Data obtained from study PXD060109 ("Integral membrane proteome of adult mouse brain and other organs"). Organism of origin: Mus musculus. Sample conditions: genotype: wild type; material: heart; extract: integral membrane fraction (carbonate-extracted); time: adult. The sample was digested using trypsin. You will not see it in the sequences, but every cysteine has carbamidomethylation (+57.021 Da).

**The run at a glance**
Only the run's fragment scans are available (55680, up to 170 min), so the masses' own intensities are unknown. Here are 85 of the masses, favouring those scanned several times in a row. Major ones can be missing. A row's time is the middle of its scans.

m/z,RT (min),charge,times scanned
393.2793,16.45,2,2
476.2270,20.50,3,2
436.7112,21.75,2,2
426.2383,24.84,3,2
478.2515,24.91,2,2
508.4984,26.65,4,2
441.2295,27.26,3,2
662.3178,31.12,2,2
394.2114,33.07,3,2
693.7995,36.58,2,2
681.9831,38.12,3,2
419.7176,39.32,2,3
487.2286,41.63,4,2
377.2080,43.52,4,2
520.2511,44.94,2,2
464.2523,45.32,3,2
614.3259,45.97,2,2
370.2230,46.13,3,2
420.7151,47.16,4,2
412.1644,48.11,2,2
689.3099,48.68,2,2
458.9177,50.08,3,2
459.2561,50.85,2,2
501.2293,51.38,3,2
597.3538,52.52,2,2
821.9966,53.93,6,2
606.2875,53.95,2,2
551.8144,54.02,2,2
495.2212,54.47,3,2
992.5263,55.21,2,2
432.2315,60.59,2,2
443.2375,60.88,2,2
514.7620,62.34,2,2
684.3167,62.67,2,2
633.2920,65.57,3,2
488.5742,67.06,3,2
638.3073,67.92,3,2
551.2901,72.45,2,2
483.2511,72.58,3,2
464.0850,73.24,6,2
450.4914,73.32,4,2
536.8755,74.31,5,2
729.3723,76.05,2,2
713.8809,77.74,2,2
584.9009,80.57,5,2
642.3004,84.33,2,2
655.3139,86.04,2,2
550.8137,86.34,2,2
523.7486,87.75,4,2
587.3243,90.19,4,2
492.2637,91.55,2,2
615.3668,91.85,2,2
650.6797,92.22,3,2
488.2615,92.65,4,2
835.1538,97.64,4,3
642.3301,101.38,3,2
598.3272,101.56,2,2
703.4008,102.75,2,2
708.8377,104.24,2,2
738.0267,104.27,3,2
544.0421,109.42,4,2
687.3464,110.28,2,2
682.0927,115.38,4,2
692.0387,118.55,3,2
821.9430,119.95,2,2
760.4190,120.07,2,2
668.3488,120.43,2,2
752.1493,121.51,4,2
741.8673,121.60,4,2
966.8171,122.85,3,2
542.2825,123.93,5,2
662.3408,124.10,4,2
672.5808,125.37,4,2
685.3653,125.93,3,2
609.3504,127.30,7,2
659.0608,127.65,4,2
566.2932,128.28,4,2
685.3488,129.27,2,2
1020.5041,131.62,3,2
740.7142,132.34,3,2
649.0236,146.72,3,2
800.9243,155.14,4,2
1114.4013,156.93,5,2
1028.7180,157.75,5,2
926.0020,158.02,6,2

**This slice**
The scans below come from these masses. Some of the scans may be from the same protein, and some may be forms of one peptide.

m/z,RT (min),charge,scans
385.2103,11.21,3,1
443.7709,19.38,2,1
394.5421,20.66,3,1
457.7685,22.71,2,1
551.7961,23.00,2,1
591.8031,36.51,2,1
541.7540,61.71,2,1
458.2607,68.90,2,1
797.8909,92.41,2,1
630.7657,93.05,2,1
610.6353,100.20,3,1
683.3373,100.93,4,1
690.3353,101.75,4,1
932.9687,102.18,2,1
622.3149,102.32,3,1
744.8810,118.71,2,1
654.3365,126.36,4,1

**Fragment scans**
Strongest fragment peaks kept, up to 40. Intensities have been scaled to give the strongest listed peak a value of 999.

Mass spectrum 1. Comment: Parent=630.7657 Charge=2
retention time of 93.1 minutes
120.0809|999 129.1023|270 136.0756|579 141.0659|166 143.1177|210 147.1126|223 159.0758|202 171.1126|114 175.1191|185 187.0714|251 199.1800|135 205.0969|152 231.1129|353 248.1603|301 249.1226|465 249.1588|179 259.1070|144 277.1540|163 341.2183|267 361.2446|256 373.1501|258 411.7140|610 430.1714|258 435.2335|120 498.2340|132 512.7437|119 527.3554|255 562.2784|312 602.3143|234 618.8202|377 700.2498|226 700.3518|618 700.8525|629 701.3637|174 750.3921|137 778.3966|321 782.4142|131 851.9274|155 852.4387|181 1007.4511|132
Matches: unidentified

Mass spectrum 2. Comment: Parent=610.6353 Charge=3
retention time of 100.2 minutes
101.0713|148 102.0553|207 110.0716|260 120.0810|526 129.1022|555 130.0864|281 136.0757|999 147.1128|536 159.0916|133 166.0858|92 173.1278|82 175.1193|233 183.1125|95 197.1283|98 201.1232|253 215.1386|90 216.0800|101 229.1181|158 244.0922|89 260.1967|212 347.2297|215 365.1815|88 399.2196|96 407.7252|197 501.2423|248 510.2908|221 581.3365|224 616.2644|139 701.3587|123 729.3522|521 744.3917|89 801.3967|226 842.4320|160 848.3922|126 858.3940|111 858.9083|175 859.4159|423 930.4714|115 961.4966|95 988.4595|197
Matches:
- IDTRNELES[Formyl]YAYSLK (fairly confident)
From: Endoplasmic reticulum chaperone BiP (Hspa5, P20029)
Annotation:
- 147.1128: y1
- 260.1967: y2
- 347.2297: y3
- 510.2908: y4
- 581.3365: y5
- 744.3917: y6
- 859.4159: y7
- 988.4595: y8
- 801.3967: y13++
- 858.9083: y14++
- 229.1181: b2
- 729.3522: b6
- 365.1815: b6++
- 842.4320: b7
- 129.1022: y1-H2O
- 130.0864: y1-NH3
- 201.1232: a2
- 701.3587: a6
- 244.0922: NE internal
- 501.2423: TRNE internal
- 102.0553: Imm-E
- 136.0757: Imm-Y

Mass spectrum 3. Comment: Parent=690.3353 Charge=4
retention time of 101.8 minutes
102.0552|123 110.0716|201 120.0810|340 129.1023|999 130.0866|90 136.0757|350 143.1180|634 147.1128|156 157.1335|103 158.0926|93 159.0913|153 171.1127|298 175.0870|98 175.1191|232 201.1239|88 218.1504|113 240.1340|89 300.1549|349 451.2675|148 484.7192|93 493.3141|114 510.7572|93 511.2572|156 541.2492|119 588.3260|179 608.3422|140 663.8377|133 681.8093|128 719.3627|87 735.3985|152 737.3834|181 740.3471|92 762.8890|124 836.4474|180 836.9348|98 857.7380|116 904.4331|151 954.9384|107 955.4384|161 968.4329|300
Matches:
- AVEEKIEWLES[Formyl]HQDADIEDFKAK (doubtful)
- AVEEK[Formyl]IEWLESHQDADIEDFKAK (doubtful)
From: Endoplasmic reticulum chaperone BiP (Hspa5, P20029), if the peptide is right
Annotation (top candidate):
- 147.1128: y1
- 218.1504: y2
- 493.3141: y4
- 608.3422: y5
- 737.3834: y6
- 171.1127: b2
- 300.1549: b3
- 954.9384: b16++
- 129.1023: y1-H2O
- 130.0866: y1-NH3
- 201.1239: y2-NH3
- 143.1180: a2
- 102.0552: Imm-E
- 110.0716: Imm-H
- 120.0810: Imm-F
- 159.0913: Imm-W
- 955.4384: b16++ isotope

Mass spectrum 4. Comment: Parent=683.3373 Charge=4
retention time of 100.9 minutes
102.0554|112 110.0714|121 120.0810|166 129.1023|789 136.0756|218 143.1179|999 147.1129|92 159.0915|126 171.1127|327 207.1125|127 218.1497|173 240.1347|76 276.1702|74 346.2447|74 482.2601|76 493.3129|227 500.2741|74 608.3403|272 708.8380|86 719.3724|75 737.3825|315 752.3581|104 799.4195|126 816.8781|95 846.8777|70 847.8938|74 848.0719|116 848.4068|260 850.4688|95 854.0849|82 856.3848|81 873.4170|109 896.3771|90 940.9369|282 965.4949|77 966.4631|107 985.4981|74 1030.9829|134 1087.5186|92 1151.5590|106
Matches:
- AVEEKIEWLESHQDADIEDFKAK (confident)
From: Endoplasmic reticulum chaperone BiP (Hspa5, P20029)
Annotation:
- 147.1129: y1
- 218.1497: y2
- 346.2447: y3
- 493.3129: y4
- 608.3403: y5
- 737.3825: y6
- 850.4688: y7
- 965.4949: y8
- 1151.5590: y10
- 708.8380: y12++
- 752.3581: y13++
- 816.8781: y14++
- 873.4170: y15++
- 966.4631: y16++
- 1030.9829: y17++
- 1087.5186: y18++
- 854.0849: y21+++
- 171.1127: b2
- 799.4195: b7
- 985.4981: b8
- 940.9369: b16++
- 129.1023: y1-H2O
- 719.3724: y6-H2O
- 143.1179: a2
- 276.1702: FK internal
- 500.2741: EEKI internal
- 102.0554: Imm-E
- 110.0714: Imm-H
- 120.0810: Imm-F
- 159.0915: Imm-W

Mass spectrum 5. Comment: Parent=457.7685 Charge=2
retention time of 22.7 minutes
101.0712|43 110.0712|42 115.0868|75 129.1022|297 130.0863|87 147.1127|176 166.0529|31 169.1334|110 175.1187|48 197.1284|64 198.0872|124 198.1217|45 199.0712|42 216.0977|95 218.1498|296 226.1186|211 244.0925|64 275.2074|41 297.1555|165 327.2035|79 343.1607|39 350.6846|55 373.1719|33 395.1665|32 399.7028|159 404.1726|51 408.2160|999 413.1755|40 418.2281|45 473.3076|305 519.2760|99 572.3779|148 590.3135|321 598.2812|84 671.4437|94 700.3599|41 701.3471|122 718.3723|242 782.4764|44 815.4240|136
Matches:
- NT[Formyl]VVPTKK (doubtful)
- [Formyl]-NTVVPTKK (doubtful)
From: Endoplasmic reticulum chaperone BiP (Hspa5, P20029), if the peptide is right
Annotation (top candidate):
- 147.1127: y1
- 275.2074: y2
- 473.3076: y4
- 572.3779: y5
- 671.4437: y6
- 244.0925: b2
- 343.1607: b3
- 129.1022: y1-H2O
- 130.0863: y1-NH3
- 782.4764: y7-H2O
- 216.0977: a2
- 327.2035: PTK internal

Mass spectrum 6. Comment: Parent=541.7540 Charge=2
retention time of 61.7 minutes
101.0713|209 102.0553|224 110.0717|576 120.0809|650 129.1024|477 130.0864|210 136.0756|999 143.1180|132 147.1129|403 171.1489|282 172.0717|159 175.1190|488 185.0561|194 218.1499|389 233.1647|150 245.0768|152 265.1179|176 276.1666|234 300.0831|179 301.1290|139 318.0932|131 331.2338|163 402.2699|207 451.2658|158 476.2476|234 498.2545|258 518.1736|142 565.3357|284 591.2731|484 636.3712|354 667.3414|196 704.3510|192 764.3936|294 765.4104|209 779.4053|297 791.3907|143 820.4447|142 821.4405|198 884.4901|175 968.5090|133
Matches:
- [Formyl]-SSDEAYAIAK (fairly confident)
From: Succinate--CoA ligase [ADP-forming] subunit beta, mitochondrial (Sucla2, Q9Z2I9)
Annotation:
- 147.1129: y1
- 218.1499: y2
- 331.2338: y3
- 402.2699: y4
- 565.3357: y5
- 636.3712: y6
- 765.4104: y7
- 318.0932: b3
- 518.1736: b5
- 129.1024: y1-H2O
- 130.0864: y1-NH3
- 185.0561: b2-H2O
- 300.0831: b3-H2O
- 102.0553: Imm-E
- 136.0756: Imm-Y

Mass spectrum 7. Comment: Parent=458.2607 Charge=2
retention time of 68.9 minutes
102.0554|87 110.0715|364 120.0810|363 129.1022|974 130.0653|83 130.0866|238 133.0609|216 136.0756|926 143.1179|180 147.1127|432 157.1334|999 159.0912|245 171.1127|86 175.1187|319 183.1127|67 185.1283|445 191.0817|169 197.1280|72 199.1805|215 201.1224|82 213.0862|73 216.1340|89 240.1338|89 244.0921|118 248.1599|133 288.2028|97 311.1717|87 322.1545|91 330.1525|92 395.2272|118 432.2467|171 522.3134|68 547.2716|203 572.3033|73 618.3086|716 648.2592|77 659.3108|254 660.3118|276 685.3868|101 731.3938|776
Matches:
- ALIADS[Formyl]GLK (fairly confident)
From: Succinate--CoA ligase [ADP-forming] subunit beta, mitochondrial (Sucla2, Q9Z2I9)
Annotation:
- 147.1127: y1
- 432.2467: y4
- 547.2716: y5
- 618.3086: y6
- 731.3938: y7
- 185.1283: b2
- 129.1022: y1-H2O
- 130.0866: y1-NH3
- 157.1334: a2

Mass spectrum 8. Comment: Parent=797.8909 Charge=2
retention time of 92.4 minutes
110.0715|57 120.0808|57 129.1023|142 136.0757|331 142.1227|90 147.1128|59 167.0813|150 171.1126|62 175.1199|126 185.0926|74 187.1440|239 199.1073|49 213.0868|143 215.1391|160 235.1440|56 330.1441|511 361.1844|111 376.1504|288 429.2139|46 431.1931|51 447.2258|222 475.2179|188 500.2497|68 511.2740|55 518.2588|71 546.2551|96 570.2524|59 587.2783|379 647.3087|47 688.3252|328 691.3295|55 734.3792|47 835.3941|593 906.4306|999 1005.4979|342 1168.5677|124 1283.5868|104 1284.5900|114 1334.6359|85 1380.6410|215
Matches:
- ITPS[Formyl]YVAFTPEGER (fairly confident)
From: Endoplasmic reticulum chaperone BiP (Hspa5, P20029)
Annotation:
- 175.1199: y1
- 361.1844: y3
- 587.2783: y5
- 688.3252: y6
- 835.3941: y7
- 906.4306: y8
- 1005.4979: y9
- 1168.5677: y10
- 1283.5868: y11
- 1380.6410: y12
- 215.1391: b2
- 570.2524: y5-NH3
- 187.1440: a2
- 171.1126: VA internal
- 185.0926: PS[Formyl]-CO internal
- 199.1073: TP internal
- 213.0868: PS[Formyl] internal
- 376.1504: PS[Formyl]Y internal
- 475.2179: PS[Formyl]YV internal
- 546.2551: PS[Formyl]YVA internal
- 120.0808: Imm-F
- 136.0757: Imm-Y
- 1284.5900: y11 isotope

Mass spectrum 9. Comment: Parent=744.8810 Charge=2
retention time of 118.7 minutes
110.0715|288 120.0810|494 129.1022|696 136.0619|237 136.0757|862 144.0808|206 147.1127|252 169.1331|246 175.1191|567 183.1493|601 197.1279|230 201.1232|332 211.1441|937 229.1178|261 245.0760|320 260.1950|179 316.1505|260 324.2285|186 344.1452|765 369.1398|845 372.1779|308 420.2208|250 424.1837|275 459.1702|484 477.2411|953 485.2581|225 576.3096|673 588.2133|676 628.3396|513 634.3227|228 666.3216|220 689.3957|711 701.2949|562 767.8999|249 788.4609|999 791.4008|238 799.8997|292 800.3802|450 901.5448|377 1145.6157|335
Matches:
- [Formyl]-SDIDEIVLVGGSTR (fairly confident)
From: Endoplasmic reticulum chaperone BiP (Hspa5, P20029)
Annotation:
- 175.1191: y1
- 420.2208: y4
- 477.2411: y5
- 576.3096: y6
- 689.3957: y7
- 788.4609: y8
- 901.5448: y9
- 1145.6157: y11
- 344.1452: b3
- 459.1702: b4
- 588.2133: b5
- 701.2949: b6
- 316.1505: a3
- 201.1232: DI-CO internal
- 229.1178: DI internal
- 245.0760: DE internal

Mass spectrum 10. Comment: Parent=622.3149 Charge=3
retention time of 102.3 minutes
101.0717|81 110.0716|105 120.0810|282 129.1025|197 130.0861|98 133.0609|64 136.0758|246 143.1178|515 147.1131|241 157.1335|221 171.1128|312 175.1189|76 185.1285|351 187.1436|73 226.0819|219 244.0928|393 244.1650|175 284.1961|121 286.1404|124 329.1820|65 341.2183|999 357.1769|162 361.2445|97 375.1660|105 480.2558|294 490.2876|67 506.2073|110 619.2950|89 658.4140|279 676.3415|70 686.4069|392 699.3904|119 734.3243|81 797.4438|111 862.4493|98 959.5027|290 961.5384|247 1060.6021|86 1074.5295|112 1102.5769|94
Matches:
- [Formyl]-SQIFSTASDNQPTVTIK (doubtful)
- S[Formyl]QIFSTASDNQPTVTIK (doubtful)
From: Endoplasmic reticulum chaperone BiP (Hspa5, P20029), if the peptide is right
Annotation (top candidate):
- 147.1131: y1
- 361.2445: y3
- 658.4140: y6
- 1102.5769: y10
- 244.0928: b2
- 357.1769: b3
- 129.1025: y1-H2O
- 130.0861: y1-NH3
- 226.0819: b2-H2O
- 329.1820: a3
- 101.0717: Imm-Q
- 120.0810: Imm-F

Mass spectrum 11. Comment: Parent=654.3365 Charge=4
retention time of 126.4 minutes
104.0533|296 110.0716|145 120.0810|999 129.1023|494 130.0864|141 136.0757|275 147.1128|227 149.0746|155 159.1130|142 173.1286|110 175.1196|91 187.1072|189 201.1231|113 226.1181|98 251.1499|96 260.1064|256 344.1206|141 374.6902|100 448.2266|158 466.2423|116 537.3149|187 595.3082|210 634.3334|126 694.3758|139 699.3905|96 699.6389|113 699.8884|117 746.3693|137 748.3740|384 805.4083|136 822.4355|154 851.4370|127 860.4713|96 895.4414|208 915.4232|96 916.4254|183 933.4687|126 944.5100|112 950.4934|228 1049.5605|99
Matches:
- LHGGTPANFLDVGGGATVQQVTEAFK (fairly confident)
From: Succinate--CoA ligase [ADP-forming] subunit beta, mitochondrial (Sucla2, Q9Z2I9)
Annotation:
- 147.1128: y1
- 595.3082: y5
- 694.3758: y6
- 822.4355: y7
- 950.4934: y8
- 1049.5605: y9
- 251.1499: b2
- 466.2423: b5
- 634.3334: b7
- 748.3740: b8
- 374.6902: b8++
- 895.4414: b9
- 448.2266: b9++
- 129.1023: y1-H2O
- 130.0864: y1-NH3
- 805.4083: y7-NH3
- 933.4687: y8-NH3
- 851.4370: y17-H2O++
- 173.1286: TV-CO internal
- 201.1231: TV internal
- 110.0716: Imm-H
- 120.0810: Imm-F

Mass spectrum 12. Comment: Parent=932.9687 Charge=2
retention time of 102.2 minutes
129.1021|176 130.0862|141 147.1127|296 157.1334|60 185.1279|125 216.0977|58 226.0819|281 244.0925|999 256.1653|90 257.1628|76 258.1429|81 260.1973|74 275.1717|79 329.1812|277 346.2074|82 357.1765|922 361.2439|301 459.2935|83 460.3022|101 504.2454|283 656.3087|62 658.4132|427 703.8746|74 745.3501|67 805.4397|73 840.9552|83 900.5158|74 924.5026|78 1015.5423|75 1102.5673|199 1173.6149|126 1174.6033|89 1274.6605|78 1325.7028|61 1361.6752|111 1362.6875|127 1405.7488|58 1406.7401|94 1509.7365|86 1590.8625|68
Matches:
- [Formyl]-SQIFSTASDNQPTVTIK (leaning)
- S[Formyl]QIFSTASDNQPTVTIK (doubtful)
From: Endoplasmic reticulum chaperone BiP (Hspa5, P20029)
Annotation (top candidate):
- 147.1127: y1
- 260.1973: y2
- 361.2439: y3
- 658.4132: y6
- 900.5158: y8
- 1015.5423: y9
- 1102.5673: y10
- 1173.6149: y11
- 1274.6605: y12
- 244.0925: b2
- 357.1765: b3
- 504.2454: b4
- 129.1021: y1-H2O
- 130.0862: y1-NH3
- 226.0819: b2-H2O
- 745.3501: b7-H2O
- 216.0977: a2
- 329.1812: a3

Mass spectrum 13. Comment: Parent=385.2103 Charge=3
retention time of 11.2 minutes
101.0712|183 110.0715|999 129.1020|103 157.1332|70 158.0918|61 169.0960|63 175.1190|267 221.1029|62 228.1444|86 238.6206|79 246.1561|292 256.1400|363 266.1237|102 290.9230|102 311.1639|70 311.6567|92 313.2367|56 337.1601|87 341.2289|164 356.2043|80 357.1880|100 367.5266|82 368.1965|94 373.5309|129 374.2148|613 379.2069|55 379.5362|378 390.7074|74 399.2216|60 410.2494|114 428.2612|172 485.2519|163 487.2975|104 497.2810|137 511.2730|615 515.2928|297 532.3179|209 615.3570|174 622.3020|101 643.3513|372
Matches:
- RALSSQHQAR (confident)
From: Endoplasmic reticulum chaperone BiP (Hspa5, P20029)
Annotation:
- 175.1190: y1
- 246.1561: y2
- 374.2148: y3
- 511.2730: y4
- 256.1400: y4++
- 228.1444: b2
- 341.2289: b3
- 428.2612: b4
- 515.2928: b5
- 643.3513: b6
- 390.7074: b7++
- 158.0918: y1-NH3
- 356.2043: y3-H2O
- 357.1880: y3-NH3
- 622.3020: y5-NH3
- 311.6567: y5-NH3++
- 410.2494: b4-H2O
- 497.2810: b5-H2O
- 313.2367: a3
- 487.2975: a5
- 615.3570: a6
- 379.2069: precursor-H2O+++
- 379.5362: precursor-NH3+++
- 266.1237: QH internal
- 337.1601: HQA internal
- 101.0712: Imm-Q
- 110.0715: Imm-H

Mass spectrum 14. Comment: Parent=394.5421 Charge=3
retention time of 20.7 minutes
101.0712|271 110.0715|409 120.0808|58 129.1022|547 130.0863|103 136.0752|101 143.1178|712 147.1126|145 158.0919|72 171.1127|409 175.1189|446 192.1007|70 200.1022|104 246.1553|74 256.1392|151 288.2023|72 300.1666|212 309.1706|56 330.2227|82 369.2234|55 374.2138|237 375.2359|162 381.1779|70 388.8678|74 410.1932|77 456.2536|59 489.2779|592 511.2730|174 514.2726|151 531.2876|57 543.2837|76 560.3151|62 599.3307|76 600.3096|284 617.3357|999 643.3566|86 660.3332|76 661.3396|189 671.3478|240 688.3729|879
Compared with scan 13, the neutral mass is about 28.00 Da heavier. Shared peaks include that scan's y1, y2, y3 and y4. Moved by the same mass: scan 13's b2 to 256.1392, b3 to 369.2234, b4 to 456.2536, b5 to 543.2837, b6 to 671.3478.
Matches:
- [Formyl]-RALSSQHQAR (tentative)
- RALS[Formyl]SQHQAR (doubtful)
From: Endoplasmic reticulum chaperone BiP (Hspa5, P20029), if the peptide is right
Annotation (top candidate):
- 175.1189: y1
- 246.1553: y2
- 374.2138: y3
- 511.2730: y4
- 256.1392: b2
- 369.2234: b3
- 456.2536: b4
- 543.2837: b5
- 671.3478: b6
- 158.0919: y1-NH3
- 388.8678: precursor-NH3+++
- 101.0712: Imm-Q
- 110.0715: Imm-H

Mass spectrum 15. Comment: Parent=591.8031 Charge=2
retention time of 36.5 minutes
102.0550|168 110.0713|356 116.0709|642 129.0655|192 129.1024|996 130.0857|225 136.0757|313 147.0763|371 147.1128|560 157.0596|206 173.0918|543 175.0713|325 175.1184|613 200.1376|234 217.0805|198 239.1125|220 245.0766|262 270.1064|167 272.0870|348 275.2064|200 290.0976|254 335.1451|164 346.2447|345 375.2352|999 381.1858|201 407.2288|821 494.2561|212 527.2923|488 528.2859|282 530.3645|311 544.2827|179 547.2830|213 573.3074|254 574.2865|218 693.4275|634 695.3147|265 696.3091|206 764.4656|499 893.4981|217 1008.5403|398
Matches:
- SSDEAYAIAKK (confident)
From: Succinate--CoA ligase [ADP-forming] subunit beta, mitochondrial (Sucla2, Q9Z2I9)
Annotation:
- 147.1128: y1
- 275.2064: y2
- 346.2447: y3
- 530.3645: y5
- 693.4275: y6
- 764.4656: y7
- 1008.5403: y9
- 175.0713: b2
- 290.0976: b3
- 129.1024: y1-H2O
- 130.0857: y1-NH3
- 157.0596: b2-H2O
- 272.0870: b3-H2O
- 147.0763: a2
- 102.0550: Imm-E
- 136.0757: Imm-Y

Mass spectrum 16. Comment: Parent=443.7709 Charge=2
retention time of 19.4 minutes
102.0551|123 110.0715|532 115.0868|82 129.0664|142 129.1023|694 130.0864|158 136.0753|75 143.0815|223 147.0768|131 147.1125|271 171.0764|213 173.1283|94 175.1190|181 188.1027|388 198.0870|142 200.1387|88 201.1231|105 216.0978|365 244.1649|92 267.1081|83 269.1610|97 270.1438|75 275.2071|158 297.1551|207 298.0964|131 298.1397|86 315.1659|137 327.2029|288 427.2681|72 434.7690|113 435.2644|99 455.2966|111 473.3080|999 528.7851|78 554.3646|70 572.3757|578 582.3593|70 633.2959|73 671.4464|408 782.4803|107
Matches:
- NTVVPTKK (confident)
From: Endoplasmic reticulum chaperone BiP (Hspa5, P20029)
Annotation:
- 147.1125: y1
- 275.2071: y2
- 473.3080: y4
- 572.3757: y5
- 671.4464: y6
- 216.0978: b2
- 315.1659: b3
- 129.1023: y1-H2O
- 130.0864: y1-NH3
- 455.2966: y4-H2O
- 554.3646: y5-H2O
- 198.0870: b2-H2O
- 297.1551: b3-H2O
- 298.1397: b3-NH3
- 188.1027: a2
- 434.7690: precursor-H2O++
- 173.1283: TV-CO internal
- 201.1231: TV internal
- 327.2029: PTK internal

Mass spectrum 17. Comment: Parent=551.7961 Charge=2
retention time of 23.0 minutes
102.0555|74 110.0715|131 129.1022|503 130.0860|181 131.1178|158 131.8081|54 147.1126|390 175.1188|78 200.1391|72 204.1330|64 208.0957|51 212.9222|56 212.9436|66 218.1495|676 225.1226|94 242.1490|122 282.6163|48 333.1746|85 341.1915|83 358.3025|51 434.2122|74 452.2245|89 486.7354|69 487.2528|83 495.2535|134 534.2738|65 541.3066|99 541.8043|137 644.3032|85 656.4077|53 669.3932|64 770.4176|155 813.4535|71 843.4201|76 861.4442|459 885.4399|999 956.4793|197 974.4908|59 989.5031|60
Matches:
- LQGTRVDDAK (fairly confident)
From: Succinate--CoA ligase [ADP-forming] subunit beta, mitochondrial (Sucla2, Q9Z2I9)
Annotation:
- 147.1126: y1
- 218.1495: y2
- 333.1746: y3
- 861.4442: y8
- 989.5031: y9
- 495.2535: y9++
- 242.1490: b2
- 770.4176: b7
- 885.4399: b8
- 956.4793: b9
- 129.1022: y1-H2O
- 130.0860: y1-NH3
- 200.1391: y2-H2O
- 843.4201: y8-H2O
- 486.7354: y9-NH3++
- 225.1226: b2-NH3

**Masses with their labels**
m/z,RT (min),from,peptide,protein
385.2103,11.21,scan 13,RALSSQHQAR,Hspa5
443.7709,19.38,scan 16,NTVVPTKK,Hspa5
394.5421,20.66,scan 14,[Formyl]-RALSSQHQAR (uncertain),"Hspa5, if the peptide is right"
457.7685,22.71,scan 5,NT[Formyl]VVPTKK (only a guess),"Hspa5, if the peptide is right"
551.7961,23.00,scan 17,LQGTRVDDAK,Sucla2
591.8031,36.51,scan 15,SSDEAYAIAKK,Sucla2
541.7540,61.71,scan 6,[Formyl]-SSDEAYAIAK,Sucla2
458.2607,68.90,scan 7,ALIADS[Formyl]GLK,Sucla2
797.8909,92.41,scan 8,ITPS[Formyl]YVAFTPEGER,Hspa5
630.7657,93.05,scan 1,unassigned,-
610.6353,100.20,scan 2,IDTRNELES[Formyl]YAYSLK,Hspa5
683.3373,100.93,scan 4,AVEEKIEWLESHQDADIEDFKAK,Hspa5
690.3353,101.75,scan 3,AVEEKIEWLES[Formyl]HQDADIEDFKAK (only a guess),"Hspa5, if the peptide is right"
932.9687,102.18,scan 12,[Formyl]-SQIFSTASDNQPTVTIK (site uncertain),Hspa5
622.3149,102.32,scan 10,[Formyl]-SQIFSTASDNQPTVTIK (only a guess),"Hspa5, if the peptide is right"
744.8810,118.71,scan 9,[Formyl]-SDIDEIVLVGGSTR,Hspa5
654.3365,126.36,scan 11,LHGGTPANFLDVGGGATVQQVTEAFK,Sucla2

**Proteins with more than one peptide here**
- Scans 2, 4, 8, 9, 12, 13 and 16: 7 peptides of Endoplasmic reticulum chaperone BiP (Hspa5, P20029). These scans cover residues 62-75, 298-307, 355-368, 441-465, 560-574 and 598-620 of its 655 residues. Scans 3, 5, 10 and 14 may belong here too.
- Scans 6, 7, 11, 15 and 17: 5 peptides of Succinate--CoA ligase [ADP-forming] subunit beta, mitochondrial (Sucla2, Q9Z2I9). These scans cover residues 79-89, 337-362 and 408-426 of its 463 residues.